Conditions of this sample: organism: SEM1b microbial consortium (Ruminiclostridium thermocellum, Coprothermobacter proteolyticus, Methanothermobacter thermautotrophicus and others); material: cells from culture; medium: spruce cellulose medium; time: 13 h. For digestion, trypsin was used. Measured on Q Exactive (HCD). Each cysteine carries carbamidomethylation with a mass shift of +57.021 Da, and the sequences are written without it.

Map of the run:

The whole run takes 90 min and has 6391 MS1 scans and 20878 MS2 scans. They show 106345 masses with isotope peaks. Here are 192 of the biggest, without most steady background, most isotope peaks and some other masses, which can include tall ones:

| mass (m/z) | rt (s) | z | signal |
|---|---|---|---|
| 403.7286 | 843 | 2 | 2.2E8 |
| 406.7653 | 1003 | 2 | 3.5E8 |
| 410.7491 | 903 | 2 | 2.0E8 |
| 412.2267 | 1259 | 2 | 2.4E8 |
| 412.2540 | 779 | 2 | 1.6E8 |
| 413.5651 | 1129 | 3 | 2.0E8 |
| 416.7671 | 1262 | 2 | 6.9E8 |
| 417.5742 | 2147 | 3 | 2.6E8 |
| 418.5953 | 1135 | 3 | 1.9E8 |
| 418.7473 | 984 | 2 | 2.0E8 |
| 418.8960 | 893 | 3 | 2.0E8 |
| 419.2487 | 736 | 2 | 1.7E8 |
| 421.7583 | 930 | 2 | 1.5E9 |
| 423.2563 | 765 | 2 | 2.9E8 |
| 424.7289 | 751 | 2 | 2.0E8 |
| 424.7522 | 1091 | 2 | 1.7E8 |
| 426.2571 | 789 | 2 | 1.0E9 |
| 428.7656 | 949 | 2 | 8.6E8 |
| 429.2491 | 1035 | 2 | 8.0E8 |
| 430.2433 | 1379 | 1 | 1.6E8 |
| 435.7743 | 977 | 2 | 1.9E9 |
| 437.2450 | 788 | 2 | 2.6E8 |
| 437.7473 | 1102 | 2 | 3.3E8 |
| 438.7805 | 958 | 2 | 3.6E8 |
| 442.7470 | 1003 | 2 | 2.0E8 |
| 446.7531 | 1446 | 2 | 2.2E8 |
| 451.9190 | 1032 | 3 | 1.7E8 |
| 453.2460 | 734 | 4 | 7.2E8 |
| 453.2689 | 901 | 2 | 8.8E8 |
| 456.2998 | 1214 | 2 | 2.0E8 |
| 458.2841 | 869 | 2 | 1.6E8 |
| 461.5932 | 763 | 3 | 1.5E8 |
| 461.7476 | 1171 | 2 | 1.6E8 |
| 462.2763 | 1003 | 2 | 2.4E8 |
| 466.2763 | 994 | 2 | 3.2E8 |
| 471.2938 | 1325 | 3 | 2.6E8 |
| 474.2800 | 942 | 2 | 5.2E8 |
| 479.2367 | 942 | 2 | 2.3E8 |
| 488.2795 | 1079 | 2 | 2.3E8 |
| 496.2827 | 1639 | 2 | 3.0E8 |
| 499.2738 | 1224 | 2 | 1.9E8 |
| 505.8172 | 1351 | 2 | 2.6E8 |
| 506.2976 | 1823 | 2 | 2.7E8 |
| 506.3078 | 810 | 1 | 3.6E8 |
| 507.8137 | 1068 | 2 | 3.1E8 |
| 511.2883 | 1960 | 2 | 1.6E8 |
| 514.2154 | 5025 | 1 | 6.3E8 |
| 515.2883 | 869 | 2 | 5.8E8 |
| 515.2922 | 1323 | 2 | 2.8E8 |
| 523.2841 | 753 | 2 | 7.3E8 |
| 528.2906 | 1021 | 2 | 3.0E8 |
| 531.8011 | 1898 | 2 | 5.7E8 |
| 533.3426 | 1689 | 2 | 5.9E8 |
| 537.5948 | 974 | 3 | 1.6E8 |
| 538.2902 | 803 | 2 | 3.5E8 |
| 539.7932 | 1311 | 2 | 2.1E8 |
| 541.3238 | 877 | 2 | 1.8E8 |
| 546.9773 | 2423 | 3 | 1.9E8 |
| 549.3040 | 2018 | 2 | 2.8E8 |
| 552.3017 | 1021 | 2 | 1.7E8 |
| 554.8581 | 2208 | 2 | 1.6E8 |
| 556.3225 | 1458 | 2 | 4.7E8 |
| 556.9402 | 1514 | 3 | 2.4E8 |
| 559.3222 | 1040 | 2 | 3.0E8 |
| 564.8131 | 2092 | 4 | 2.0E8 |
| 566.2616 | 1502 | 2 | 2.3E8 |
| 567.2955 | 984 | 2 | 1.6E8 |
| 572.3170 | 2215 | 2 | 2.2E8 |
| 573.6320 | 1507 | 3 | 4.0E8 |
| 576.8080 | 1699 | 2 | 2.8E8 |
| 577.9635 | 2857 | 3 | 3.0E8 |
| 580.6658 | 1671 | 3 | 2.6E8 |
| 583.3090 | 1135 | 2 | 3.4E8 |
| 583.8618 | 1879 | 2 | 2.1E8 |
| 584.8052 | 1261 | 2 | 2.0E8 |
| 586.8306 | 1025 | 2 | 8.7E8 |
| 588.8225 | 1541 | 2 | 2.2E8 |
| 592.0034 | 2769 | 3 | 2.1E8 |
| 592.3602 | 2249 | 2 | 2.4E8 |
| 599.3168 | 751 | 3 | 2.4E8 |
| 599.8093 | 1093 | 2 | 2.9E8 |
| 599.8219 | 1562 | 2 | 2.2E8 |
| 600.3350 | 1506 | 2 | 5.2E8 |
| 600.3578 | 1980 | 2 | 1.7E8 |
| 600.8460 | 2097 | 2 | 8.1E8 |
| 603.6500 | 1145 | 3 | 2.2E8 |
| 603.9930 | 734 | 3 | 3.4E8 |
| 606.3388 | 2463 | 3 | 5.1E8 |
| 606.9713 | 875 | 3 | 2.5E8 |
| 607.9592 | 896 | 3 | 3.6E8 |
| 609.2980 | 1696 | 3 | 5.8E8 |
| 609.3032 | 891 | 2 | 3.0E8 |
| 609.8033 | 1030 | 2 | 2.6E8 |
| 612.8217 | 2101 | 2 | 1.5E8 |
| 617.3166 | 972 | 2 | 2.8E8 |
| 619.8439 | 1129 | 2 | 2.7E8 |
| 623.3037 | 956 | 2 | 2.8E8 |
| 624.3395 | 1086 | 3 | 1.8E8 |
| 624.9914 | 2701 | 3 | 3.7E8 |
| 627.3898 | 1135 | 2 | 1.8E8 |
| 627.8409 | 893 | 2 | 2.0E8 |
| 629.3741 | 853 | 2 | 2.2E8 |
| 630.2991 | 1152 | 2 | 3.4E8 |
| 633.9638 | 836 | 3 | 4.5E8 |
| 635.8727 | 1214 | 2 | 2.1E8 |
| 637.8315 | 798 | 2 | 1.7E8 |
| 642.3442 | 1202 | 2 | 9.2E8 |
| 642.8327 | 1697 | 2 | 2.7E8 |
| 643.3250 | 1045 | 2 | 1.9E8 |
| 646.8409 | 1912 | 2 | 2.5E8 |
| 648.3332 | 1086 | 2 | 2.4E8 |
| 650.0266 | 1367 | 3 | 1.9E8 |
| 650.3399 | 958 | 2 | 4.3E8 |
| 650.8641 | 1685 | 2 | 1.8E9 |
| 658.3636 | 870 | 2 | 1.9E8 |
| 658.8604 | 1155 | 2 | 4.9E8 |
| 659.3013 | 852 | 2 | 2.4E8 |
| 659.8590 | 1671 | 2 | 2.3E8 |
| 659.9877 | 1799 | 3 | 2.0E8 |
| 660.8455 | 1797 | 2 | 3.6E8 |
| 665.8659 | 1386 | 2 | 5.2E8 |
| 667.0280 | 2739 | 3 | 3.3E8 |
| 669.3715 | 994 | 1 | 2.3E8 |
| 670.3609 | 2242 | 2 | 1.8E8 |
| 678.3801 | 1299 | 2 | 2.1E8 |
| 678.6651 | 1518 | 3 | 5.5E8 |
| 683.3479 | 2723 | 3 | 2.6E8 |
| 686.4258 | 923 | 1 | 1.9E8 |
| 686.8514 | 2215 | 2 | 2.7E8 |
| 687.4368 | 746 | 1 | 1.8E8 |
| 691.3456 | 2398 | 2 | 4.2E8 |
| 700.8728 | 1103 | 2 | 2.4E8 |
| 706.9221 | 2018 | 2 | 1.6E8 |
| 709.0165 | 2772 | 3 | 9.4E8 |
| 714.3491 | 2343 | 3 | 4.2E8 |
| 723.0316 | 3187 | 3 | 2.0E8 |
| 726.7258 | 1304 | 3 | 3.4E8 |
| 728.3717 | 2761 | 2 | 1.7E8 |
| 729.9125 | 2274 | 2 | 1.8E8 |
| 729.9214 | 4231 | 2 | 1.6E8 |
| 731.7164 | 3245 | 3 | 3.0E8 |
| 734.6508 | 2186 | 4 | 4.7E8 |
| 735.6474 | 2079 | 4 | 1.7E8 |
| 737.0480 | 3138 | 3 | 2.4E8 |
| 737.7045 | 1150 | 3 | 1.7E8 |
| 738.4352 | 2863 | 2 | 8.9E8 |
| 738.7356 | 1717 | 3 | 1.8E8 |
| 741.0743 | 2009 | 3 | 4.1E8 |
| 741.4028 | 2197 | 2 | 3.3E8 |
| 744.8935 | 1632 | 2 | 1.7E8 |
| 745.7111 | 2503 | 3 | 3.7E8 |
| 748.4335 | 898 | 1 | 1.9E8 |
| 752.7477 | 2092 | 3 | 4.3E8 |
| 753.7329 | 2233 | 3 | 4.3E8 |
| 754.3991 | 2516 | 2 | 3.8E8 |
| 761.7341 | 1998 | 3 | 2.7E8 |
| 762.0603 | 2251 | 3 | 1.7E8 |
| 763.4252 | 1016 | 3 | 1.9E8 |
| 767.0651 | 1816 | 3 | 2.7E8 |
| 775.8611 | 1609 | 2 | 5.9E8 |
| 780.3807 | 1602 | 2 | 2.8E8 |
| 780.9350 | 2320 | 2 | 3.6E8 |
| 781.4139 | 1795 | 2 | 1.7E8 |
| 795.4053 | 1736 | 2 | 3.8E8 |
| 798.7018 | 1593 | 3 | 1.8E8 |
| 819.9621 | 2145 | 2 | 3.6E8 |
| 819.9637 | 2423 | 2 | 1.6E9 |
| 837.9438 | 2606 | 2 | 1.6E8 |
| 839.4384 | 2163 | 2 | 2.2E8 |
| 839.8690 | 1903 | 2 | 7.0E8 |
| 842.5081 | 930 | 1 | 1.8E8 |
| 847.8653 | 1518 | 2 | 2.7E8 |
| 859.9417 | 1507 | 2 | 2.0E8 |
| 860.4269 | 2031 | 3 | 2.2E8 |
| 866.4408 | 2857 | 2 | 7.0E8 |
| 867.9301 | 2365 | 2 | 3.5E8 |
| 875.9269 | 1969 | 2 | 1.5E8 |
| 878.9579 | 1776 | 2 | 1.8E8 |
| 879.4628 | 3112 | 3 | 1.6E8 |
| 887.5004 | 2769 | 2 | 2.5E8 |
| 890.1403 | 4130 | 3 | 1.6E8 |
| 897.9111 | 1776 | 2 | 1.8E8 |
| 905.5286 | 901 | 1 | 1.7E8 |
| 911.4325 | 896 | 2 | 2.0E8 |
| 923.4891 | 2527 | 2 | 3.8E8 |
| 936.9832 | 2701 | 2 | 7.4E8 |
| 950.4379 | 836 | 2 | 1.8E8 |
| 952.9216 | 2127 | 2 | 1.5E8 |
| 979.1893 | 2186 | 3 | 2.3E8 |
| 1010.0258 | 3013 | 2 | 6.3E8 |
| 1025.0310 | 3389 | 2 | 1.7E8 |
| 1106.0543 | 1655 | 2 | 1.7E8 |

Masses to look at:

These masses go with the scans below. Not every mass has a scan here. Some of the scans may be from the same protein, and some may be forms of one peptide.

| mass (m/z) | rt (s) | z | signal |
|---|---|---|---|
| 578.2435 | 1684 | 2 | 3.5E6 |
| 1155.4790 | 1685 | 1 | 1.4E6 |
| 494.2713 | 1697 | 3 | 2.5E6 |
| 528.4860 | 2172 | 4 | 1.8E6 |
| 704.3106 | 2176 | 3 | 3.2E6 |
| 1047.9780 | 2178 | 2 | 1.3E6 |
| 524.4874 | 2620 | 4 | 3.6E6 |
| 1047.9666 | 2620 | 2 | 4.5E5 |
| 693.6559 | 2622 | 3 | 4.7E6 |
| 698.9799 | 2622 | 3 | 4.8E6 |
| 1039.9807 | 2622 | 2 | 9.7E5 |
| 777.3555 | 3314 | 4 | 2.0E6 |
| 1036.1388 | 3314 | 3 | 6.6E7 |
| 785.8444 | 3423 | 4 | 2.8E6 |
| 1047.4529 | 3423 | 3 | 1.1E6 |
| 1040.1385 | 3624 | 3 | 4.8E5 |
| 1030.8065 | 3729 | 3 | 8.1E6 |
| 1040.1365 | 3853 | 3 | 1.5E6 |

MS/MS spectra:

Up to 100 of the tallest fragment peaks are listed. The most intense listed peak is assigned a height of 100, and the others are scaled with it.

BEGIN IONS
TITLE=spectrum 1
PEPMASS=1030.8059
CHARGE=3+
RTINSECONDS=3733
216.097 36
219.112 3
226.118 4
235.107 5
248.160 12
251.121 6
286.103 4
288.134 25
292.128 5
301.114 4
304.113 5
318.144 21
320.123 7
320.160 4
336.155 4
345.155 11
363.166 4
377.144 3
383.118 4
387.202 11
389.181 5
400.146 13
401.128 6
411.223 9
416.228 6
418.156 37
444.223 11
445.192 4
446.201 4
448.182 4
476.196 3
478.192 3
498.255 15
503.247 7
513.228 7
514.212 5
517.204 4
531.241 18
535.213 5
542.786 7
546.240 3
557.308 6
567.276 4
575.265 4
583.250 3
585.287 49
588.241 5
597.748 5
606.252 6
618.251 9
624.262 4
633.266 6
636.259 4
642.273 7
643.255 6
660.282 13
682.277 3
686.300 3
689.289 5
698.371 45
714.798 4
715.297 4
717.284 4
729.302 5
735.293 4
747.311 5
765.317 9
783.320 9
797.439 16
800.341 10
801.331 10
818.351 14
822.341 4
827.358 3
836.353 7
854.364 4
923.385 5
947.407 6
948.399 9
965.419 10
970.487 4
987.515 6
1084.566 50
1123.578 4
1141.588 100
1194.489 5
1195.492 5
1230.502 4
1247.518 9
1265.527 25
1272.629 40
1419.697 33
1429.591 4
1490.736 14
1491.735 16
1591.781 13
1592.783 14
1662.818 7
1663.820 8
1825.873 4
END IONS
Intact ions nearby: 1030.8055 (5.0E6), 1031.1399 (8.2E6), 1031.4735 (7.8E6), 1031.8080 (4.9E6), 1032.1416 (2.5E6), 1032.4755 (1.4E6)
What each peak is: b2 = 216.097, internal-AF = 219.112, internal-AY = 235.107, y2 = 248.160, b3-NH3 = 286.103, internal-PW(kyn) = 288.134, internal-GAY = 292.128, internal-GDGA = 301.114, internal-TSD = 304.113, internal-YAT-H2O = 318.144, internal-FGD = 320.123, internal-TAF = 320.160, internal-YAT = 336.155, internal-GPW(kyn) = 345.155, internal-SAFG = 363.166, internal-FGDG = 377.144, internal-PW(kyn)V = 387.202, b4-H2O = 400.146, b4-NH3 = 401.128, y3 = 411.223, b4 = 418.156, internal-GPW(kyn)V = 444.223, internal-SDIE = 445.192, internal-MGPW(kyn) = 476.196, y4 = 498.255, a5 = 503.247, b5-H2O = 513.228, b5-NH3 = 514.212, b5 = 531.241, y9++ = 542.786, y5-H2O = 567.276, y5 = 585.287, b6-H2O = 642.273, b6-NH3 = 643.255, b6 = 660.282, y6 = 698.371, b7-H2O = 729.302, b7 = 747.311, y7 = 797.439, b8-H2O = 800.341, b8-NH3 = 801.331, b8 = 818.351, b9-H2O = 947.407, b9-NH3 = 948.399, b9 = 965.419, y8-NH3 = 970.487, y8 = 987.515, y9 = 1084.566, y10-H2O = 1123.578, y10 = 1141.588, b12 = 1194.489, b12 13C = 1195.492, b13-H2O = 1247.518, b13 = 1265.527, y11 = 1272.629, y12 = 1419.697, y13 = 1490.736, y13 13C = 1491.735, y14 = 1591.781, y14 13C = 1592.783, y15 = 1662.818, y15 13C = 1663.820, y16 = 1825.873
ID: NTSDIESAFGDGAYATAFMGPW(kyn)VISSYTK
Estimated probability: 90%

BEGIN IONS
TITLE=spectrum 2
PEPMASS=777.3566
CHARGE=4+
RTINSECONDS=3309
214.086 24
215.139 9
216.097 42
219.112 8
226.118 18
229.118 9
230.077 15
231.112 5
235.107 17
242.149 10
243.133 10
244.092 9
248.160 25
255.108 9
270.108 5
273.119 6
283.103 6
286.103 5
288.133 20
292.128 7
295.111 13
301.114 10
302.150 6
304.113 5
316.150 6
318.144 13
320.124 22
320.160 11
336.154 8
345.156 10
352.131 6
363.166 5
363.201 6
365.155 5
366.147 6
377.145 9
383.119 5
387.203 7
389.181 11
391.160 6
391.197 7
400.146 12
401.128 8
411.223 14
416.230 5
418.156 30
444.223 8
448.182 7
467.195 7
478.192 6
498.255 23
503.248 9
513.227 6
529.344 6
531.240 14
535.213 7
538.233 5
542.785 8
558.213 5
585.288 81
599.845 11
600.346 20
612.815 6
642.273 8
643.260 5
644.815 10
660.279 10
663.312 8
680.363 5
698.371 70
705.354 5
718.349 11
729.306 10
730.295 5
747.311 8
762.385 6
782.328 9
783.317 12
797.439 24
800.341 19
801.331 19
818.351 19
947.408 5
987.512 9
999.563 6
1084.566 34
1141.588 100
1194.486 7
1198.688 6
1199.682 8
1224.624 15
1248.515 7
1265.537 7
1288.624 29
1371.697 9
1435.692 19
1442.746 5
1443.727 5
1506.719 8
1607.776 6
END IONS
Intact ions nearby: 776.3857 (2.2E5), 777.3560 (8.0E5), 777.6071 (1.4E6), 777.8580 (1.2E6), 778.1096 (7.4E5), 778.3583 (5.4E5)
Against scan 1, the neutral mass is about 16.00 Da heavier. Recurring here: scan 1's y4, y5, y6, y7, y8, y9, y9++ and y10. Moved by the same mass: scan 1's y11 to 1288.624, y12 to 1435.692, y13 to 1506.719, y14 to 1607.776.
What each peak is: internal-IE-CO = 215.139, b2 = 216.097, internal-AF = 219.112, internal-DI = 229.118, internal-GDG = 230.077, internal-AY = 235.107, internal-IE = 243.133, internal-DGA = 244.092, y2 = 248.160, b3-NH3 = 286.103, internal-PW(kyn) = 288.133, internal-GAY = 292.128, internal-FM(ox) = 295.111, internal-GDGA = 301.114, internal-TAF-H2O = 302.150, internal-TSD = 304.113, internal-SDI = 316.150, internal-YAT-H2O = 318.144, internal-FGD = 320.124, internal-TAF = 320.160, internal-YAT = 336.154, internal-GPW(kyn) = 345.156, internal-FM(ox)G = 352.131, internal-SAFG = 363.166, internal-AFM(ox) = 366.147, internal-FGDG = 377.145, internal-PW(kyn)V = 387.203, internal-AFGD = 391.160, internal-ATAF = 391.197, b4-H2O = 400.146, b4-NH3 = 401.128, y3 = 411.223, b4 = 418.156, internal-GPW(kyn)V = 444.223, internal-TAFM(ox) = 467.195, y4 = 498.255, a5 = 503.248, b5-H2O = 513.227, b5 = 531.240, y9++ = 542.785, y5 = 585.288, y11-CH4SO++ = 612.815, b6-H2O = 642.273, b6-NH3 = 643.260, y11++ = 644.815, b6 = 660.279, y6-H2O = 680.363, y6 = 698.371, y12++ = 718.349, b7-H2O = 729.306, b7-NH3 = 730.295, b7 = 747.311, y7 = 797.439, b8-H2O = 800.341, b8-NH3 = 801.331, b8 = 818.351, b9-H2O = 947.408, y8 = 987.512, y9 = 1084.566, y10 = 1141.588, b12 = 1194.486, y11-CH4SO = 1224.624, b13 = 1265.537, y11 = 1288.624, y12-CH4SO = 1371.697, y12 = 1435.692, y13 = 1506.719, y14 = 1607.776
ID: NTSDIESAFGDGAYATAFM(ox)GPW(kyn)VISSYTK
Estimated probability: 90%

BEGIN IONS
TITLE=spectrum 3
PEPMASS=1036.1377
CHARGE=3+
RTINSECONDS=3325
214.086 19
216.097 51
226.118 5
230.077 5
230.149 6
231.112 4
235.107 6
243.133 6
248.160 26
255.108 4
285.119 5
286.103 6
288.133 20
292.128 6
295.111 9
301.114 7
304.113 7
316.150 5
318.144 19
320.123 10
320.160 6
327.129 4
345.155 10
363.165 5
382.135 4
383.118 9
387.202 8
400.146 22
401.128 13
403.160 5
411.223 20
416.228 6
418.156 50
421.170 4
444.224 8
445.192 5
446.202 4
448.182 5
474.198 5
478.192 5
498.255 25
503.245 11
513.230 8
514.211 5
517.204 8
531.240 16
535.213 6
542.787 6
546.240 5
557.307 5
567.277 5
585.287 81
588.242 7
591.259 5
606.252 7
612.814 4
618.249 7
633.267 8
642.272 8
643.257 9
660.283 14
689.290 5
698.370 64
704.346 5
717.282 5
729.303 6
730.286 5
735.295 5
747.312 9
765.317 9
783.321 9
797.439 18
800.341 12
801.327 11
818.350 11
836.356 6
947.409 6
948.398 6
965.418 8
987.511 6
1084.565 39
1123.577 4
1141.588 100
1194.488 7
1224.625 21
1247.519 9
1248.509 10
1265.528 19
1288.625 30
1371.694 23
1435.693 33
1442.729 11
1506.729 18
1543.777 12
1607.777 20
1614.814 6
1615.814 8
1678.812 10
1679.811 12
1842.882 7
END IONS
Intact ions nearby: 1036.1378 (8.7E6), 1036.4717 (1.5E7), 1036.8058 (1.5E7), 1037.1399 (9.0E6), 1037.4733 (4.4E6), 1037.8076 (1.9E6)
Same neutral mass as scan 2, in a different charge state and at about the same time. Recurring here: that scan's y8, y9, y9++, y10, y11, y12, y13 and y14.
What each peak is: b2 = 216.097, internal-GDG = 230.077, y2-H2O = 230.149, internal-AY = 235.107, internal-IE = 243.133, y2 = 248.160, b3-H2O = 285.119, b3-NH3 = 286.103, internal-PW(kyn) = 288.133, internal-GAY = 292.128, internal-FM(ox) = 295.111, internal-GDGA = 301.114, internal-TSD = 304.113, internal-SDI = 316.150, internal-FGD = 320.123, internal-TAF = 320.160, internal-GPW(kyn) = 345.155, internal-SAFG = 363.165, internal-PW(kyn)V = 387.202, b4-H2O = 400.146, b4-NH3 = 401.128, y3 = 411.223, b4 = 418.156, internal-GPW(kyn)V = 444.224, internal-SDIE = 445.192, y4 = 498.255, a5 = 503.245, b5-H2O = 513.230, b5-NH3 = 514.211, b5 = 531.240, y9++ = 542.787, y5-H2O = 567.277, y5 = 585.287, b6-H2O = 642.272, b6-NH3 = 643.257, b6 = 660.283, y6 = 698.370, b7-H2O = 729.303, b7-NH3 = 730.286, b7 = 747.312, y7 = 797.439, b8-H2O = 800.341, b8-NH3 = 801.327, b8 = 818.350, b9-H2O = 947.409, b9-NH3 = 948.398, b9 = 965.418, y8 = 987.511, y9 = 1084.565, y10-H2O = 1123.577, y10 = 1141.588, b12 = 1194.488, y11-CH4SO = 1224.625, b13-H2O = 1247.519, b13-NH3 = 1248.509, b13 = 1265.528, y11 = 1288.625, y12-CH4SO = 1371.694, y12 = 1435.693, y13-CH4SO = 1442.729, y13 = 1506.729, y14-CH4SO = 1543.777, y14 = 1607.777, y15-CH4SO = 1614.814, y15-CH4SO 13C = 1615.814, y15 = 1678.812, y15 13C = 1679.811
ID: NTSDIESAFGDGAYATAFM(ox)GPW(kyn)VISSYTK
Estimated probability: 90%

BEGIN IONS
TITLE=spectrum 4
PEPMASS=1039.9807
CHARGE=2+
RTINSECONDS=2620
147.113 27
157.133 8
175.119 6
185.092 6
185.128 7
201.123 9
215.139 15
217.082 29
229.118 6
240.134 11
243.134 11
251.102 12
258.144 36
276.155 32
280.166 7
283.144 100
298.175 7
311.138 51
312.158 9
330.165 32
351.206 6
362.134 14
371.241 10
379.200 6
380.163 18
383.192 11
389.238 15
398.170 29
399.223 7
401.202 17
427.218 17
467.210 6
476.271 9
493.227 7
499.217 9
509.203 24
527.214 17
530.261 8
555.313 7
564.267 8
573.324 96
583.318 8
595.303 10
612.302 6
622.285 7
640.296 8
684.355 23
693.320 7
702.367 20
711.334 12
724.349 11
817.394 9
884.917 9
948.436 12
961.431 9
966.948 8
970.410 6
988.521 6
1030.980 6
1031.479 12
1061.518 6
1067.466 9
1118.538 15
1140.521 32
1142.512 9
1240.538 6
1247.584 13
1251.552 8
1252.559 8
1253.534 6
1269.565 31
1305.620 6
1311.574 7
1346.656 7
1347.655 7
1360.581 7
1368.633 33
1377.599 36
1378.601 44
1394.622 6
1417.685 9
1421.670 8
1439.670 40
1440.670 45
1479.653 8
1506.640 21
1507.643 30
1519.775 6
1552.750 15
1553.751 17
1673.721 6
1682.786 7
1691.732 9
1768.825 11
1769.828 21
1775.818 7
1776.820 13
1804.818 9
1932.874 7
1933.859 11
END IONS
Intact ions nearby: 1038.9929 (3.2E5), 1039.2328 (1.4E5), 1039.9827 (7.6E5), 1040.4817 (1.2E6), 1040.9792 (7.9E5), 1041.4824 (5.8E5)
What each peak is: y1 = 147.113, internal-LA-CO = 157.133, internal-PS = 185.092, internal-LA = 185.128, internal-SL = 201.123, internal-EL-CO = 215.139, internal-SE = 217.082, internal-EL = 243.134, internal-YS = 251.102, y2-H2O = 258.144, y2 = 276.155, internal-PSL-H2O = 280.166, a2 = 283.144, internal-PSL = 298.175, b2 = 311.138, internal-SEL-H2O = 312.158, internal-SEL = 330.165, b3-H2O = 380.163, y3 = 389.238, b3 = 398.170, internal-SELA = 401.202, internal-EPSL = 427.218, y4 = 476.271, internal-YSEL = 493.227, a4 = 499.217, b4-H2O = 509.203, b4 = 527.214, y5-H2O = 555.313, y5 = 573.324, a5 = 612.302, b5-H2O = 622.285, b5 = 640.296, y6-H2O = 684.355, b6-H2O = 693.320, y6 = 702.367, b6 = 711.334, y7 = 817.394, y16++ = 884.917, y8 = 948.436, b8 = 961.431, p-H2O++ = 1030.980, p-NH3++ = 1031.479, y9 = 1061.518, y10 = 1118.538, y11-H2O = 1251.552, y11-H2O 13C = 1252.559, y11 = 1269.565, y12 = 1368.633, b12 = 1377.599, b12 13C = 1378.601, y13-H2O = 1421.670, y13 = 1439.670, y13 13C = 1440.670, b13 = 1506.640, b13 13C = 1507.643, y14 = 1552.750, y14 13C = 1553.751, y16 = 1768.825, y16 13C = 1769.828
ID: FYSELAVEGLMDEPSLEK with a sodium ion in place of a proton (+21.982 Da) (unlocalised)
Estimated probability: 90%

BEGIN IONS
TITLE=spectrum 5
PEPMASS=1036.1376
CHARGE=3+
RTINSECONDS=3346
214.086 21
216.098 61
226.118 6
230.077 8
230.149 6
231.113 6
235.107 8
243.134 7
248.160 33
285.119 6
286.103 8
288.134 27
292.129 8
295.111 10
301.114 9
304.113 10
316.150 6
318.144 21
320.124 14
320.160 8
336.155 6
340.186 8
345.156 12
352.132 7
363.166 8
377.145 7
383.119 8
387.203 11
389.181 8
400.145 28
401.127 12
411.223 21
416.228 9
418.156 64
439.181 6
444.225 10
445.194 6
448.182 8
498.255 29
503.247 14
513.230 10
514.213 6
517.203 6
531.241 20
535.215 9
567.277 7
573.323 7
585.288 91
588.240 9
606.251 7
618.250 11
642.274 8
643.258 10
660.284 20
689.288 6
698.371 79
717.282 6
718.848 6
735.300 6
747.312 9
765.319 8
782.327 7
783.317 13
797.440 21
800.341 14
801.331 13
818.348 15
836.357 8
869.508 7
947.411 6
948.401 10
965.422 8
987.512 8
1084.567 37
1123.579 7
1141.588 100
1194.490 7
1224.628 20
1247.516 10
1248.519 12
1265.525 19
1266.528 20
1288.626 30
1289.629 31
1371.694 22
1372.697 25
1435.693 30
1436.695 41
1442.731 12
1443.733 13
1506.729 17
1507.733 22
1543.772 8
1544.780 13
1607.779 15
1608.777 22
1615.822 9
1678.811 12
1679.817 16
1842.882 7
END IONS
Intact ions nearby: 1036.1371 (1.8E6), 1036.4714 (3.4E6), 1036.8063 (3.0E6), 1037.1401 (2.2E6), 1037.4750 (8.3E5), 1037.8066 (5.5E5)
The same precursor as scan 3 and at about the same time. The peaks in common include that scan's y8, y9, y10, y11, y12, y13, y14 and y15.
What each peak is: b2 = 216.098, internal-GDG = 230.077, y2-H2O = 230.149, internal-AY = 235.107, internal-IE = 243.134, y2 = 248.160, b3-H2O = 285.119, b3-NH3 = 286.103, internal-PW(kyn) = 288.134, internal-GAY = 292.129, internal-FM(ox) = 295.111, internal-GDGA = 301.114, internal-TSD = 304.113, internal-SDI = 316.150, internal-YAT-H2O = 318.144, internal-FGD = 320.124, internal-TAF = 320.160, internal-YAT = 336.155, internal-GPW(kyn) = 345.156, internal-FM(ox)G = 352.132, internal-SAFG = 363.166, internal-FGDG = 377.145, internal-PW(kyn)V = 387.203, b4-H2O = 400.145, b4-NH3 = 401.127, y3 = 411.223, b4 = 418.156, internal-SSYT = 439.181, internal-GPW(kyn)V = 444.225, internal-SDIE = 445.194, y4 = 498.255, a5 = 503.247, b5-H2O = 513.230, b5-NH3 = 514.213, b5 = 531.241, y5-H2O = 567.277, y5 = 585.288, b6-H2O = 642.274, b6-NH3 = 643.258, b6 = 660.284, y6 = 698.371, b7 = 747.312, y7 = 797.440, b8-H2O = 800.341, b8-NH3 = 801.331, b8 = 818.348, b9-H2O = 947.411, b9-NH3 = 948.401, b9 = 965.422, y8 = 987.512, y9 = 1084.567, y10-H2O = 1123.579, y10 = 1141.588, b12 = 1194.490, y11-CH4SO = 1224.628, b13-H2O = 1247.516, b13-H2O 13C = 1248.519, b13 = 1265.525, b13 13C = 1266.528, y11 = 1288.626, y11 13C = 1289.629, y12-CH4SO = 1371.694, y12-CH4SO 13C = 1372.697, y12 = 1435.693, y12 13C = 1436.695, y13-CH4SO = 1442.731, y13-CH4SO 13C = 1443.733, y13 = 1506.729, y13 13C = 1507.733, y14-CH4SO = 1543.772, y14-CH4SO 13C = 1544.780, y14 = 1607.779, y14 13C = 1608.777, y15 = 1678.811, y15 13C = 1679.817
ID: NTSDIESAFGDGAYATAFM(ox)GPW(kyn)VISSYTK
Estimated probability: 90%

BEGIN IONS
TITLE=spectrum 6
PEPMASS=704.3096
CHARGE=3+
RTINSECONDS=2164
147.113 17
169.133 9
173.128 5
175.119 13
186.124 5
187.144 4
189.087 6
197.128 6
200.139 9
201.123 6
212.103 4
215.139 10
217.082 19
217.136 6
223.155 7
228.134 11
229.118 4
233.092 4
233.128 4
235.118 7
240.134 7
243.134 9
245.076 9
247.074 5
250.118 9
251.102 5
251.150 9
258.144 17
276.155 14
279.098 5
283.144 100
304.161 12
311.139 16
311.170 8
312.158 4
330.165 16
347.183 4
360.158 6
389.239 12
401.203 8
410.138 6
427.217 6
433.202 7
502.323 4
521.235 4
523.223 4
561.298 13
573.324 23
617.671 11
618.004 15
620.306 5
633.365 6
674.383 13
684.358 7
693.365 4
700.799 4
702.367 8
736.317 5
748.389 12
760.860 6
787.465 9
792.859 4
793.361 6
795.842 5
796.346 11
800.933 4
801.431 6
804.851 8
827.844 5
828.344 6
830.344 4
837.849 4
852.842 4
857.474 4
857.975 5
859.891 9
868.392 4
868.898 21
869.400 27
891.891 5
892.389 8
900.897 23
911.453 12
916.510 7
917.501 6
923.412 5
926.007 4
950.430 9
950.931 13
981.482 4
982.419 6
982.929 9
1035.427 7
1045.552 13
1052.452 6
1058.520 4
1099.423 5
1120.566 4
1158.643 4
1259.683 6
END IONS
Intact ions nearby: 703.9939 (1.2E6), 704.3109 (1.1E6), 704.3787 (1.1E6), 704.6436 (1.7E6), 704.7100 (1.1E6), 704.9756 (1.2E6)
Against scan 4, the neutral mass is about 31.96 Da heavier. The peaks in common include scan 4's b2, y1, y2, y3, y5 and y6. Moved by the same mass, divided by the ion's charge: that scan's y16++ to 900.897.
What each peak is: y1 = 147.113, y2-H2O = 258.144, y2 = 276.155, a2 = 283.144, b2 = 311.139, internal-SEL = 330.165, y3 = 389.239, internal-SELA = 401.203, internal-EPSL = 427.217, y5 = 573.324, y6-H2O = 684.358, y12++ = 700.799, y6 = 702.367, y13++ = 736.317, y14-CH4SO++ = 760.860, y14++ = 792.859, y14++ 13C = 793.361, y16-CH4SO++ = 868.898, y16-CH4SO++ 13C = 869.400, y16-H2O++ = 891.891, y16-NH3++ = 892.389, y16++ = 900.897, y17-CH4SO++ = 950.430, y17-CH4SO++ 13C = 950.931, y17++ = 982.419, y17++ 13C = 982.929
ID: FYSELAVEGLM(ox)DEPSLEK with a calcium ion in place of two protons (+37.947 Da) (unlocalised)
Estimated probability: 90%

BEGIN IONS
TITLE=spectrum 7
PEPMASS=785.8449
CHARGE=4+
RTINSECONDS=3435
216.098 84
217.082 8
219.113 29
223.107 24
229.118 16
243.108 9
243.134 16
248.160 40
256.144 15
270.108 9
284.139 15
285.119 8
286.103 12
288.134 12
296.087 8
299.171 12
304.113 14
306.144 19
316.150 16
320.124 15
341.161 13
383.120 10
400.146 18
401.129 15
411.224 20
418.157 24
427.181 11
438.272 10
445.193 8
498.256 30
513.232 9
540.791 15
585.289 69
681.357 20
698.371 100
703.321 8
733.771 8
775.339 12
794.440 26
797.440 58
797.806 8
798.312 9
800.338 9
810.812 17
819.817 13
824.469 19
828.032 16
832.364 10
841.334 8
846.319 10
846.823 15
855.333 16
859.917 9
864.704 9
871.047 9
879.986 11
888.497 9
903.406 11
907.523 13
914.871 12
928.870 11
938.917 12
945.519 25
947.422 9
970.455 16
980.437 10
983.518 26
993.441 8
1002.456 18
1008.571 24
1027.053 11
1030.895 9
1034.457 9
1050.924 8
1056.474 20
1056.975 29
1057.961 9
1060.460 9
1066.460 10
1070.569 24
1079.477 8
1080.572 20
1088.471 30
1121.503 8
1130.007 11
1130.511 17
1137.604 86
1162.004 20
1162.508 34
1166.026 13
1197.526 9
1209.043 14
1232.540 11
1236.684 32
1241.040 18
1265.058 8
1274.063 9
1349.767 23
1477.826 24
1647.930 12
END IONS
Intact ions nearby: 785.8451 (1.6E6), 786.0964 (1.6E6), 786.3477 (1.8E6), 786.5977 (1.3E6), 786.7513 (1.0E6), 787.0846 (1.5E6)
Against scan 2, this peptide measures about 33.95 Da heavier. Shared peaks include scan 2's b2, b4, y2, y3, y4, y5, y6 and y7.
What each peak is: b2 = 216.098, internal-ES = 217.082, internal-AF = 219.113, internal-DI = 229.118, internal-IE = 243.134, y2 = 248.160, y5-H2O++ = 284.139, b3-H2O = 285.119, b3-NH3 = 286.103, internal-SAF-H2O = 288.134, internal-TSD = 304.113, internal-SAF = 306.144, internal-SDI = 316.150, internal-GPW = 341.161, b4-H2O = 400.146, b4-NH3 = 401.129, y3 = 411.224, b4 = 418.157, internal-SDIE = 445.193, y4 = 498.256, b5-H2O = 513.232, y9++ = 540.791, y5 = 585.289, y6 = 698.371, y7 = 797.440, b8-H2O = 800.338, y8 = 983.518, y20-CH4SO++ = 1056.474, y20-CH4SO++ 13C = 1056.975, y20-H2O++ = 1079.477, y9 = 1080.572, y20++ = 1088.471, y21-CH4SO++ = 1130.007, y21-CH4SO++ 13C = 1130.511, y21++ = 1162.004, y21++ 13C = 1162.508, y22++ = 1197.526, y23-CH4SO++ = 1209.043, y23-NH3++ = 1232.540, y23++ = 1241.040
ID: NTSDIESAFGDGAYATAFM(ox)GPWVISSYTK, carrying a potassium ion in place of a proton (+37.956 Da) at an undetermined site
Estimated probability: 90%

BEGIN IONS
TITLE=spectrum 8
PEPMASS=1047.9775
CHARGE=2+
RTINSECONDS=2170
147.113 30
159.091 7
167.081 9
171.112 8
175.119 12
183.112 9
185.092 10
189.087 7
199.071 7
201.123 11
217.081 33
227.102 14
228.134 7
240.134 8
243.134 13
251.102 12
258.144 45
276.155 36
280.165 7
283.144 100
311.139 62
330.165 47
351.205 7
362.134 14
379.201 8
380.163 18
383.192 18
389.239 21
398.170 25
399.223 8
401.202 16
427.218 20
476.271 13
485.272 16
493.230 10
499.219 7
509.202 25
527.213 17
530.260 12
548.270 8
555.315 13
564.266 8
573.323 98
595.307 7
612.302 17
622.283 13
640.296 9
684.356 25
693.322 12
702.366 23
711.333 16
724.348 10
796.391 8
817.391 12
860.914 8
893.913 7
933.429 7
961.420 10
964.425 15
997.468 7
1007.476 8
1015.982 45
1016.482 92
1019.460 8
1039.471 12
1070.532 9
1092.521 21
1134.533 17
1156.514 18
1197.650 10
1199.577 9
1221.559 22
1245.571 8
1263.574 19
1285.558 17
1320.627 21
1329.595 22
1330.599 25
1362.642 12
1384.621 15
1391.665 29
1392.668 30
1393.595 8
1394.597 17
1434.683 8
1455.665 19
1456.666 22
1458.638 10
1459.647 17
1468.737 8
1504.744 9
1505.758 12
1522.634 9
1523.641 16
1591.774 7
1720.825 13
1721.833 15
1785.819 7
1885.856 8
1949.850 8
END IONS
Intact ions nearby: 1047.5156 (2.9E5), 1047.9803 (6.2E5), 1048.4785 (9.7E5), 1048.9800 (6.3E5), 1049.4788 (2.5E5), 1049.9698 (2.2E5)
Relative to scan 4, this peptide measures about 15.99 Da heavier. Recurring here: scan 4's b8, y1, y2, y3, y4, y5, y6 and y7. Moved by the same mass: scan 4's b12 to 1393.595, b13 to 1522.634, y8 to 964.425, y10 to 1134.533, y11 to 1285.558.
What each peak is: y1 = 147.113, internal-PS-H2O = 167.081, internal-AV = 171.112, internal-SL-H2O = 183.112, internal-PS = 185.092, internal-SE-CO = 189.087, internal-SE-H2O = 199.071, internal-SL = 201.123, internal-SE = 217.081, internal-EP = 227.102, internal-EL = 243.134, internal-YS = 251.102, y2-H2O = 258.144, y2 = 276.155, a2 = 283.144, b2 = 311.139, internal-SEL = 330.165, b3-H2O = 380.163, y3 = 389.239, b3 = 398.170, internal-SELA = 401.202, internal-EPSL = 427.218, y4 = 476.271, internal-YSEL = 493.230, a4 = 499.219, b4-H2O = 509.202, b4 = 527.213, y5-H2O = 555.315, y5 = 573.323, a5 = 612.302, b5-H2O = 622.283, b5 = 640.296, y6-H2O = 684.356, b6-H2O = 693.322, y6 = 702.366, b6 = 711.333, y7 = 817.391, a8 = 933.429, b8 = 961.420, y8 = 964.425, p-CH4SO++ = 1015.982, p-CH4SO++ 13C = 1016.482, p-NH3++ = 1039.471, y10-CH4SO = 1070.532, y10 = 1134.533, y11-CH4SO = 1221.559, y11 = 1285.558, y12-CH4SO = 1320.627, b12-CH4SO = 1329.595, b12-CH4SO 13C = 1330.599, y12 = 1384.621, y13-CH4SO = 1391.665, y13-CH4SO 13C = 1392.668, b12 = 1393.595, y13 = 1455.665, y13 13C = 1456.666, b13-CH4SO = 1458.638, b13-CH4SO 13C = 1459.647, y14-CH4SO = 1504.744, y14-CH4SO 13C = 1505.758, b13 = 1522.634, b13 13C = 1523.641, y16-CH4SO = 1720.825, y16-CH4SO 13C = 1721.833
ID: FYSELAVEGLM(ox)DEPSLEK + a sodium ion in place of a proton (+21.982 Da) (site open)
Estimated probability: 90%

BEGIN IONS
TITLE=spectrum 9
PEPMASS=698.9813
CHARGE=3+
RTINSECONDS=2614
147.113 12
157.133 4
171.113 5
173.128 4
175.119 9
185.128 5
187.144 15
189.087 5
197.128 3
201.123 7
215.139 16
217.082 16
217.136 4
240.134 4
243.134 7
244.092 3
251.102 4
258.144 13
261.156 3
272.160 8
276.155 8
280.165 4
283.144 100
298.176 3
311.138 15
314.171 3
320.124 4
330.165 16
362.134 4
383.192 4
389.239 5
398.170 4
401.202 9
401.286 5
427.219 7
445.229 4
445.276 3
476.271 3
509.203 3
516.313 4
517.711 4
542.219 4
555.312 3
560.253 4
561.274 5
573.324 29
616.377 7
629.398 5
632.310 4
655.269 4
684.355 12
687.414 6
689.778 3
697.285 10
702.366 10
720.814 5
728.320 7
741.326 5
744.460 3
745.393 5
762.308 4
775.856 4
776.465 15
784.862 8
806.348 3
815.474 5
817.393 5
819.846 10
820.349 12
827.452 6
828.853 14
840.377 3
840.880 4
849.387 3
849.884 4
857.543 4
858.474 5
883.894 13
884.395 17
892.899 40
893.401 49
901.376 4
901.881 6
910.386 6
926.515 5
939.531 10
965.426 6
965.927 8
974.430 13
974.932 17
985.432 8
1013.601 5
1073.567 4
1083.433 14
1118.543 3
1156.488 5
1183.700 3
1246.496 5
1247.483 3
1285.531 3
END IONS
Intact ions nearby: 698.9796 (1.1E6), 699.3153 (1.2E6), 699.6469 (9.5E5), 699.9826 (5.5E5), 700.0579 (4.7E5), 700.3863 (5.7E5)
Compared with scan 6, this peptide measures about 15.98 Da lighter. Shared peaks include scan 6's b2, y1, y2, y3, y5 and y6. Shifted by that mass, divided by the ion's charge: scan 6's y13++ to 728.320, y14++ to 784.862, y16++ to 892.899, y17++ to 974.430.
What each peak is: y1 = 147.113, internal-LA-CO = 157.133, internal-AV = 171.113, internal-SL-CO = 173.128, internal-LA = 185.128, internal-SE-CO = 189.087, internal-SL = 201.123, internal-EL-CO = 215.139, internal-SE = 217.082, internal-EL = 243.134, internal-YS = 251.102, y2-H2O = 258.144, y2 = 276.155, internal-PSL-H2O = 280.165, a2 = 283.144, internal-PSL = 298.176, b2 = 311.138, internal-ELA = 314.171, internal-SEL = 330.165, y3 = 389.239, b3 = 398.170, internal-SELA = 401.202, internal-EPSL = 427.219, y4 = 476.271, b4-H2O = 509.203, y5-H2O = 555.312, y5 = 573.324, y6-H2O = 684.355, y6 = 702.366, y13++ = 728.320, y14-H2O++ = 775.856, y14++ = 784.862, y7 = 817.393, y15-H2O++ = 840.377, y15-H2O++ 13C = 840.880, y15++ = 849.387, y15++ 13C = 849.884, y16-H2O++ = 883.894, y16-H2O++ 13C = 884.395, y16++ = 892.899, y16++ 13C = 893.401, y17-H2O++ = 965.426, y17-H2O++ 13C = 965.927, y17++ = 974.430, y17++ 13C = 974.932, y10 = 1118.543, y11 = 1285.531
ID: FYSELAVEGLMDEPSLEK plus a calcium ion in place of two protons (+37.947 Da), site not determined
Estimated probability: 90%

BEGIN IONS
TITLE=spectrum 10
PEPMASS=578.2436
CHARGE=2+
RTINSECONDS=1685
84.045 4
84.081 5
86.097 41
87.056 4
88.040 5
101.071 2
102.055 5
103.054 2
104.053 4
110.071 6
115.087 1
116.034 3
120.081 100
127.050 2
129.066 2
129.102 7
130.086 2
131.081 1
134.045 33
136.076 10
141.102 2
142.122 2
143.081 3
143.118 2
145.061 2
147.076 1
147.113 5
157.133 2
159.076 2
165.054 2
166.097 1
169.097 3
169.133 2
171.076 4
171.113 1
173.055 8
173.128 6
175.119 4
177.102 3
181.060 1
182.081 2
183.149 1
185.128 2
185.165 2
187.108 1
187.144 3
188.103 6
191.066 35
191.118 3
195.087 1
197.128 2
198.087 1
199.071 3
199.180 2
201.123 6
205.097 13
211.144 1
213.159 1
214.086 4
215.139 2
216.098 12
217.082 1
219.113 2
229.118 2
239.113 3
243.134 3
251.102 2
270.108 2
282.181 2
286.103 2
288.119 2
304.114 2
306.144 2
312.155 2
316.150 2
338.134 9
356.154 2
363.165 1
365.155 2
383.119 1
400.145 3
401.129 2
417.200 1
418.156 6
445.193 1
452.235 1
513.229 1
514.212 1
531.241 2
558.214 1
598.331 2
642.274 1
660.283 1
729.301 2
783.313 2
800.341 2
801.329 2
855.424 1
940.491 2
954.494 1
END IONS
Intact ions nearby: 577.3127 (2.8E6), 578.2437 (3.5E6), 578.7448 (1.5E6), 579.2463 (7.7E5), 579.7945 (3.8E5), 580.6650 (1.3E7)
Compared with scan 1, this peptide measures about 1934.92 Da lighter. Shared peaks include that scan's b2, b4, b5 and b6.
What each peak is: imm(E-H2O) = 84.045, imm(L/I) = 86.097, a1 = 87.056, imm(D) = 88.040, imm(E) = 102.055, y1-H2O = 116.034, imm(F) = 120.081, internal-SA-CO = 131.081, y1 = 134.045, internal-SA = 159.076, y2-H2O = 173.055, internal-FG-CO = 177.102, a2 = 188.103, y2 = 191.066, internal-AF-CO = 191.118, b2-H2O = 198.087, b2-NH3 = 199.071, internal-DI-CO = 201.123, internal-FG = 205.097, internal-IE-CO = 215.139, b2 = 216.098, internal-ES = 217.082, internal-AF = 219.113, internal-DI = 229.118, internal-IE = 243.134, internal-ESA-H2O = 270.108, b3-NH3 = 286.103, internal-ESA = 288.119, internal-TSD = 304.114, internal-SAF = 306.144, internal-SDI = 316.150, y3 = 338.134, internal-SAFG = 363.165, b4-H2O = 400.145, b4-NH3 = 401.129, internal-TSDI = 417.200, b4 = 418.156, internal-SDIE = 445.193, b5-H2O = 513.229, b5-NH3 = 514.212, b5 = 531.241, b6-H2O = 642.274, b6 = 660.283, b7-H2O = 729.301, b8-H2O = 800.341, b8-NH3 = 801.329
ID: NTSDIESAFGD
Estimated probability: 99%

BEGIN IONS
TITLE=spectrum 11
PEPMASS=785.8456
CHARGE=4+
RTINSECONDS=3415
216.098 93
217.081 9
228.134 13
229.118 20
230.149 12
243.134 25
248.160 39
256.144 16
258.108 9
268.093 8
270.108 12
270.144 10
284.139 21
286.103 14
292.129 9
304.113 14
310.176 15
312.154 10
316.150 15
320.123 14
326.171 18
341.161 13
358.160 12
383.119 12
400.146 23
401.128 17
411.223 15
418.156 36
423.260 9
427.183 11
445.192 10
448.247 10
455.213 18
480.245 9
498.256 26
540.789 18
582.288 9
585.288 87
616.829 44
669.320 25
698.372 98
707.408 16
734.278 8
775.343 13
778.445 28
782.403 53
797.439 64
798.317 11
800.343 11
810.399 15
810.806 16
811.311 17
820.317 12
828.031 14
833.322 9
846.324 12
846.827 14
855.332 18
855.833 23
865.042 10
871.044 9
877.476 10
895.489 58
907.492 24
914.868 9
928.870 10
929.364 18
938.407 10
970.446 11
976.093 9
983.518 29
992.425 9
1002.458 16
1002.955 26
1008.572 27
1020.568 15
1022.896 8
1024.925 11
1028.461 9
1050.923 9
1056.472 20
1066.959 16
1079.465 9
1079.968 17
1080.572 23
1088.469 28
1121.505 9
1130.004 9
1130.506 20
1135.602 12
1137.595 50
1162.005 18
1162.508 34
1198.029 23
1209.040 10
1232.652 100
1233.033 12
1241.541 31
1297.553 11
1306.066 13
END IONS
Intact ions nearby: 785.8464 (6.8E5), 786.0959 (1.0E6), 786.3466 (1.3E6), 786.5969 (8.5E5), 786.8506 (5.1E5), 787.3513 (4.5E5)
The same neutral mass and time as scan 7, whose y5, y6, y7, y8, y9, y9++, y20++ and y21++ recur. So this is probably the same peptide, although on its own this scan gives no match.
What each peak is: no ion series assigned
ID: no reliable match

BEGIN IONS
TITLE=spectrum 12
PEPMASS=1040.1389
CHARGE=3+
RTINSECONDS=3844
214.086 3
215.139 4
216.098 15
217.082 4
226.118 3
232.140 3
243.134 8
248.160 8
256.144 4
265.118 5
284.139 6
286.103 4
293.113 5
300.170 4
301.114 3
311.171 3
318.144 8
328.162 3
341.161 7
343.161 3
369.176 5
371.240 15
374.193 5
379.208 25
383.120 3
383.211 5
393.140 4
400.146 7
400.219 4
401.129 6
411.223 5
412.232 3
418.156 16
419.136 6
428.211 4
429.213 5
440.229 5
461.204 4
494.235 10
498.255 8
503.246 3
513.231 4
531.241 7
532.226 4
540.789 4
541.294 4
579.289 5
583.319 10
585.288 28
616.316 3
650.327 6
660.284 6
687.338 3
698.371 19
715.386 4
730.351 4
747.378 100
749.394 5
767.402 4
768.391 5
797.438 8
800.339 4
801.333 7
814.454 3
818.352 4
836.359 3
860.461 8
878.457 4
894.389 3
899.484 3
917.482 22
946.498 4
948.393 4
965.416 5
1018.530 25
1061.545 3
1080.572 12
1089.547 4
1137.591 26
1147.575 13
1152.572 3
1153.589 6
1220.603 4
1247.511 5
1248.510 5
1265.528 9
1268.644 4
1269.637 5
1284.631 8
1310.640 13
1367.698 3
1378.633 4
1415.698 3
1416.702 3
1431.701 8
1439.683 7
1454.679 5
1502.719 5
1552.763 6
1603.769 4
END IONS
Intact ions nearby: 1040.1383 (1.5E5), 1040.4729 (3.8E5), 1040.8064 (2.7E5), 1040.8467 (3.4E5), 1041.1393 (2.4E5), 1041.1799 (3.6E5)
What each peak is: no ion series assigned
ID: none found

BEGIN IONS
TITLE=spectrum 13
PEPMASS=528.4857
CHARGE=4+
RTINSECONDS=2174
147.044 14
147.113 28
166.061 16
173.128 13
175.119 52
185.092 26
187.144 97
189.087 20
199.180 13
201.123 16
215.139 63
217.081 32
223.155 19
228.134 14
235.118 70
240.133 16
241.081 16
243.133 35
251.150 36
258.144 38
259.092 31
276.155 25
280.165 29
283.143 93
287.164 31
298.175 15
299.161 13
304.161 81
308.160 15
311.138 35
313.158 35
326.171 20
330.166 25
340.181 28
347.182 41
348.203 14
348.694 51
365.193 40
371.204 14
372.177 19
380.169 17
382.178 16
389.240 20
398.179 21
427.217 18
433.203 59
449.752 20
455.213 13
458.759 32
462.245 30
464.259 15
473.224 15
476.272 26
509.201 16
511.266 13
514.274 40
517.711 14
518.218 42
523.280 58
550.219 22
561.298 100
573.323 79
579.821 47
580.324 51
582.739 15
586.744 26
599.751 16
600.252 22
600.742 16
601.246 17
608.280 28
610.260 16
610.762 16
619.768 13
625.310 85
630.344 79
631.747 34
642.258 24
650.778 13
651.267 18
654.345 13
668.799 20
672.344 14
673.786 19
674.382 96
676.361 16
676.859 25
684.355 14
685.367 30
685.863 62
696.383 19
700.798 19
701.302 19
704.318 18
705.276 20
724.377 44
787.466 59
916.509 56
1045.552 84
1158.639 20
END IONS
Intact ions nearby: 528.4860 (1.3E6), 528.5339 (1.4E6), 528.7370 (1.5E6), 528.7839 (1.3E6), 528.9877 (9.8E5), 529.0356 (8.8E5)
The same neutral mass as scan 6, at another charge and at about the same time. A modification may sit on another residue here, which would move the fragments between the two sites. Shared peaks include scan 6's b2, y1, y2, y3, y5 and y12++.
What each peak is: y1 = 147.113, y2-H2O = 258.144, y2 = 276.155, a2 = 283.143, y5++ = 287.164, b2 = 311.138, y3 = 389.240, y4 = 476.272, b4-H2O = 509.201, y5 = 573.323, y10++ = 586.744, y11-H2O++ = 642.258, y11++ = 651.267, y12-CH4SO++ = 668.799, y12++ = 700.798, y12++ 13C = 701.302
ID: FYSELAVEGLM(ox)DEPSLEK with a calcium ion in place of two protons (+37.947 Da) (unlocalised)
Estimated probability: 90%

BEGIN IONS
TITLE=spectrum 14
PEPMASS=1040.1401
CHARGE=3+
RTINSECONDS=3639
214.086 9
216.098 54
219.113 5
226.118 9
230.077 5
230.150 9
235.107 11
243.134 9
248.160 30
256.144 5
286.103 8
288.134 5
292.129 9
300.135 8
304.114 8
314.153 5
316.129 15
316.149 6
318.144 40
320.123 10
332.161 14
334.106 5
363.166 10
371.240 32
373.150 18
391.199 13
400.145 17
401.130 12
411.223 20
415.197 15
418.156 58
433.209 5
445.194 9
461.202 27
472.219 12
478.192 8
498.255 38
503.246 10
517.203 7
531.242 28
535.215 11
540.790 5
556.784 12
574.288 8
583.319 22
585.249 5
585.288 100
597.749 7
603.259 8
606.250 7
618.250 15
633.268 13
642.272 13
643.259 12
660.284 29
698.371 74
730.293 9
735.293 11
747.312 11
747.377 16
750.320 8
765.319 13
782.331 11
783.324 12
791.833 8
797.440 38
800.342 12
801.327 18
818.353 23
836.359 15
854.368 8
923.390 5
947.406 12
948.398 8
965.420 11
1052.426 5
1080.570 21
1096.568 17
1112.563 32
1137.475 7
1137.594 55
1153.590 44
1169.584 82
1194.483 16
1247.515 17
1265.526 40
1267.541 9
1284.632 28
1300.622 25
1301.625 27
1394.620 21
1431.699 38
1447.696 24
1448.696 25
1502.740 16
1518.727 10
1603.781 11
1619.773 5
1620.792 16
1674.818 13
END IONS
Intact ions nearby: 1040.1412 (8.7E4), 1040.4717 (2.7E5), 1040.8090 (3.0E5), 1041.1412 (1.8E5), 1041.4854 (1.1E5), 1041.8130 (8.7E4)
Compared with scan 1, this peptide measures about 28.00 Da heavier. The peaks in common include that scan's b12, b13, y2, y3, y4, y5, y6 and y7. Shifted by that mass, divided by the ion's charge: that scan's y9 to 1112.563, y9++ to 556.784, y10 to 1169.584, y11 to 1300.622, y12 to 1447.696.
What each peak is: b2 = 216.098, internal-AF = 219.113, internal-GDG = 230.077, y2-H2O = 230.150, internal-AY = 235.107, internal-IE = 243.134, y2 = 248.160, b3-NH3 = 286.103, internal-PW(diox)-CO = 288.134, internal-GAY = 292.129, internal-TSD = 304.114, internal-PW(diox) = 316.129, internal-SDI = 316.149, internal-W(diox)V = 318.144, internal-FGD = 320.123, internal-SAFG = 363.166, internal-GPW(diox) = 373.150, internal-ATAF = 391.199, b4-H2O = 400.145, b4-NH3 = 401.130, y3 = 411.223, internal-PW(diox)V = 415.197, b4 = 418.156, internal-SDIE = 445.194, internal-GPW(diox)V = 472.219, y4 = 498.255, a5 = 503.246, b5 = 531.242, y9++ = 556.784, y5 = 585.288, b6-H2O = 642.272, b6-NH3 = 643.259, b6 = 660.284, y6 = 698.371, b7-NH3 = 730.293, b7 = 747.312, y7 = 797.440, b8-H2O = 800.342, b8-NH3 = 801.327, b8 = 818.353, b9-H2O = 947.406, b9-NH3 = 948.398, b9 = 965.420, y9 = 1112.563, b11 = 1137.475, y10 = 1169.584, b12 = 1194.483, b13-H2O = 1247.515, b13 = 1265.526, y11 = 1300.622, y11 13C = 1301.625, y12 = 1447.696, y12 13C = 1448.696, y13 = 1518.727, y14 = 1619.773
ID: NTSDIESAFGDGAYATAFMGPW(diox)VISSYTK
Estimated probability: 55%
Competing matches: NTSDIESAFGDGAYATAFM(diox)GPWVISSYTK, 30%

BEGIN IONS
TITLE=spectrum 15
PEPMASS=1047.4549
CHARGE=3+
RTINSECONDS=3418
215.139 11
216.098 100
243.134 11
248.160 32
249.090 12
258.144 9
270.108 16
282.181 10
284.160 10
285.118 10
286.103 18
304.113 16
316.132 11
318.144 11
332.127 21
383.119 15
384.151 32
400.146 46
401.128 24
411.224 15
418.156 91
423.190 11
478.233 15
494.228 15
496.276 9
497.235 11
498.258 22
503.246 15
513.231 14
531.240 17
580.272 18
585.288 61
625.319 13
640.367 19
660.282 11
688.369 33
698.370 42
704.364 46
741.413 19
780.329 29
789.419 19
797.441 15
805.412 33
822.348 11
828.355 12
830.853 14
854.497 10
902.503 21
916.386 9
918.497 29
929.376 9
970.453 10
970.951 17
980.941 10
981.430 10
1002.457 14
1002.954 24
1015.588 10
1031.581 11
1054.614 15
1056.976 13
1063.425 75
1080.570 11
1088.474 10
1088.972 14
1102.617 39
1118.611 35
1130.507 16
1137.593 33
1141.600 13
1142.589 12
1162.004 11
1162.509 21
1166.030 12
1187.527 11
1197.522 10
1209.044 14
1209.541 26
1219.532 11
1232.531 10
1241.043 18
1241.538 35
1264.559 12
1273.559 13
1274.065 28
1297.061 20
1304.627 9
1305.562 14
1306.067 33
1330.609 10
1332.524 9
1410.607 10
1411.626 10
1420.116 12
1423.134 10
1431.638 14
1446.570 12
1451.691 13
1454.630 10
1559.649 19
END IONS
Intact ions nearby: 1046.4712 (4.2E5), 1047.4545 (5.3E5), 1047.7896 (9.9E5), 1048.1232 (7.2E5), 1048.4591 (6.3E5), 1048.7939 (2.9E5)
The same neutral mass as scan 7, in a different charge state and at about the same time. A modification may sit on another residue here, which would move the fragments between the two sites. Shared peaks include that scan's y5, y6, y7, y9, y20++, y21++, y22++ and y23++.
What each peak is: b2 = 216.098, y2 = 248.160, b3-H2O = 285.118, b3-NH3 = 286.103, internal-TSD = 304.113, b4-H2O = 400.146, b4-NH3 = 401.128, y3 = 411.224, b4 = 418.156, y4 = 498.258, a5 = 503.246, b5-H2O = 513.231, b5 = 531.240, y5 = 585.288, b6 = 660.282, y6 = 698.370, y7 = 797.441, y9 = 1080.570, y20++ = 1088.474, y20++ 13C = 1088.972, y10 = 1137.593, y21++ = 1162.004, y21++ 13C = 1162.509, y22++ = 1197.522, y23-CH4SO++ = 1209.044, y23-CH4SO++ 13C = 1209.541, y23-NH3++ = 1232.531, y23++ = 1241.043, y23++ 13C = 1241.538, y24-CH4SO++ = 1273.559, y24-CH4SO++ 13C = 1274.065, y24++ = 1305.562, y24++ 13C = 1306.067, y26-H2O++ = 1410.607, y27-NH3++ = 1454.630
ID: NTSDIESAFGDGAYATAFM(ox)GPWVISSYTK plus a calcium ion in place of two protons (+37.947 Da), site not determined
Estimated probability: 90%

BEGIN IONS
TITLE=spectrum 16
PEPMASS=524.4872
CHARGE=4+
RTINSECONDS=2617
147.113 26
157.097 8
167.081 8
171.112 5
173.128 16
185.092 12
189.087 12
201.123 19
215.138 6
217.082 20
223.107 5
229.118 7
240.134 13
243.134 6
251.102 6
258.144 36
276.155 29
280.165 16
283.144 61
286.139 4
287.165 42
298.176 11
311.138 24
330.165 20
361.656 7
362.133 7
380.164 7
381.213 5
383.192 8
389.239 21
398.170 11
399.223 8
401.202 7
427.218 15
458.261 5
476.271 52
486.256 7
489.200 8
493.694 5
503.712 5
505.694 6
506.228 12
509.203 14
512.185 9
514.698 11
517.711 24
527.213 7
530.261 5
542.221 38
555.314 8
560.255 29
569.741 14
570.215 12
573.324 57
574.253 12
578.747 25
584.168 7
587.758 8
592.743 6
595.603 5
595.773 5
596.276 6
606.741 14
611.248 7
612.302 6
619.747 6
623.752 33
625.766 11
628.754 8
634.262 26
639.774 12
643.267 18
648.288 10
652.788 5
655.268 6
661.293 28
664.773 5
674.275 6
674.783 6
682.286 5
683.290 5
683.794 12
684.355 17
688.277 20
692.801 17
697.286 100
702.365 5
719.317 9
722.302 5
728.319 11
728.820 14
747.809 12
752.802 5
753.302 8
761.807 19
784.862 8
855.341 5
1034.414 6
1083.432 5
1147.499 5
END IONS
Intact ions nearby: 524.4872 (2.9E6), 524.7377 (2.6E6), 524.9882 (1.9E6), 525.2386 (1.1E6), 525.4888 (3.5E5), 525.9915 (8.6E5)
The same neutral mass as scan 9, in a different charge state and at about the same time. Shared peaks include that scan's y1, y2, y3, y4, y5, y6, y13++ and y14++.
What each peak is: y1 = 147.113, y2-H2O = 258.144, y2 = 276.155, internal-PSL-H2O = 280.165, a2 = 283.144, y5++ = 287.165, internal-PSL = 298.176, b2 = 311.138, internal-SEL = 330.165, b3-H2O = 380.164, y3 = 389.239, b3 = 398.170, internal-SELA = 401.202, internal-EPSL = 427.218, y4-H2O = 458.261, y4 = 476.271, internal-LMDE = 489.200, b4-H2O = 509.203, b4 = 527.213, y5-H2O = 555.314, y5 = 573.324, y11-H2O++ = 634.262, y11++ = 643.267, y12-H2O++ = 683.794, y6-H2O = 684.355, y12++ = 692.801, y6 = 702.365, y13-H2O++ = 719.317, y13++ = 728.319, y13++ 13C = 728.820, y14++ = 784.862, b9 = 1034.414, b10 = 1147.499
ID: FYSELAVEGLMDEPSLEK with a calcium ion in place of two protons (+37.947 Da); the site is not settled
Estimated probability: 90%

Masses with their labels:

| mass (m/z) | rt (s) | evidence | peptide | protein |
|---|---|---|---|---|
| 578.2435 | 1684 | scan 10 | NTSDIESAFGD | Extracellular solute-binding protein family 1 (A3DE73) |
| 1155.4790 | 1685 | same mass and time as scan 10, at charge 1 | NTSDIESAFGD | Extracellular solute-binding protein family 1 (A3DE73) |
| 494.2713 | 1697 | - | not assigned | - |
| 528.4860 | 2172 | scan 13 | FYSELAVEGLM(ox)DEPSLEK plus a calcium ion in place of two protons (+37.947 Da), site not determined | Extracellular solute-binding protein family 1 (A3DE73) |
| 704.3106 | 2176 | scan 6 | FYSELAVEGLM(ox)DEPSLEK, carrying a calcium ion in place of two protons (+37.947 Da) at an undetermined site | Extracellular solute-binding protein family 1 (A3DE73) |
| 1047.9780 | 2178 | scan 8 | FYSELAVEGLM(ox)DEPSLEK with a sodium ion in place of a proton (+21.982 Da) (unlocalised) | Extracellular solute-binding protein family 1 (A3DE73) |
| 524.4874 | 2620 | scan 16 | FYSELAVEGLMDEPSLEK and a calcium ion in place of two protons (+37.947 Da), position not fixed by the fragments | Extracellular solute-binding protein family 1 (A3DE73) |
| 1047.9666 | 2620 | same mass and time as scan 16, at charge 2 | FYSELAVEGLMDEPSLEK plus a calcium ion in place of two protons (+37.947 Da), site not determined | Extracellular solute-binding protein family 1 (A3DE73) |
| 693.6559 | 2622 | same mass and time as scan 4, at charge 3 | FYSELAVEGLMDEPSLEK and a sodium ion in place of a proton (+21.982 Da), position not fixed by the fragments | Extracellular solute-binding protein family 1 (A3DE73) |
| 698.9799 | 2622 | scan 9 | FYSELAVEGLMDEPSLEK with a calcium ion in place of two protons (+37.947 Da) (unlocalised) | Extracellular solute-binding protein family 1 (A3DE73) |
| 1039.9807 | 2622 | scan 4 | FYSELAVEGLMDEPSLEK + a sodium ion in place of a proton (+21.982 Da) (site open) | Extracellular solute-binding protein family 1 (A3DE73) |
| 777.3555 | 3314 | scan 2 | NTSDIESAFGDGAYATAFM(ox)GPW(kyn)VISSYTK | Extracellular solute-binding protein family 1 (A3DE73) |
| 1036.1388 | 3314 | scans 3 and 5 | NTSDIESAFGDGAYATAFM(ox)GPW(kyn)VISSYTK | Extracellular solute-binding protein family 1 (A3DE73) |
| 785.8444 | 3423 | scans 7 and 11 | NTSDIESAFGDGAYATAFM(ox)GPWVISSYTK and a potassium ion in place of a proton (+37.956 Da), position not fixed by the fragments | Extracellular solute-binding protein family 1 (A3DE73) |
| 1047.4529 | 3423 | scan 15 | NTSDIESAFGDGAYATAFM(ox)GPWVISSYTK with a calcium ion in place of two protons (+37.947 Da) (unlocalised) | Extracellular solute-binding protein family 1 (A3DE73) |
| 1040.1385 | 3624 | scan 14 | NTSDIESAFGDGAYATAFMGPW(diox)VISSYTK (site uncertain) | Extracellular solute-binding protein family 1 (A3DE73) |
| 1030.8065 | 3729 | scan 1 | NTSDIESAFGDGAYATAFMGPW(kyn)VISSYTK | Extracellular solute-binding protein family 1 (A3DE73) |
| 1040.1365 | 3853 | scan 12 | not assigned | - |

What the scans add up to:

- Scans 1, 2, 3, 4, 5, 6, 7, 8, 9, 10, 13, 14, 15 and 16: 3 peptides of Extracellular solute-binding protein family 1 (Cthe_1020, A3DE73, Acetivibrio thermocellus). These scans cover residues 257-303 of its 459 residues.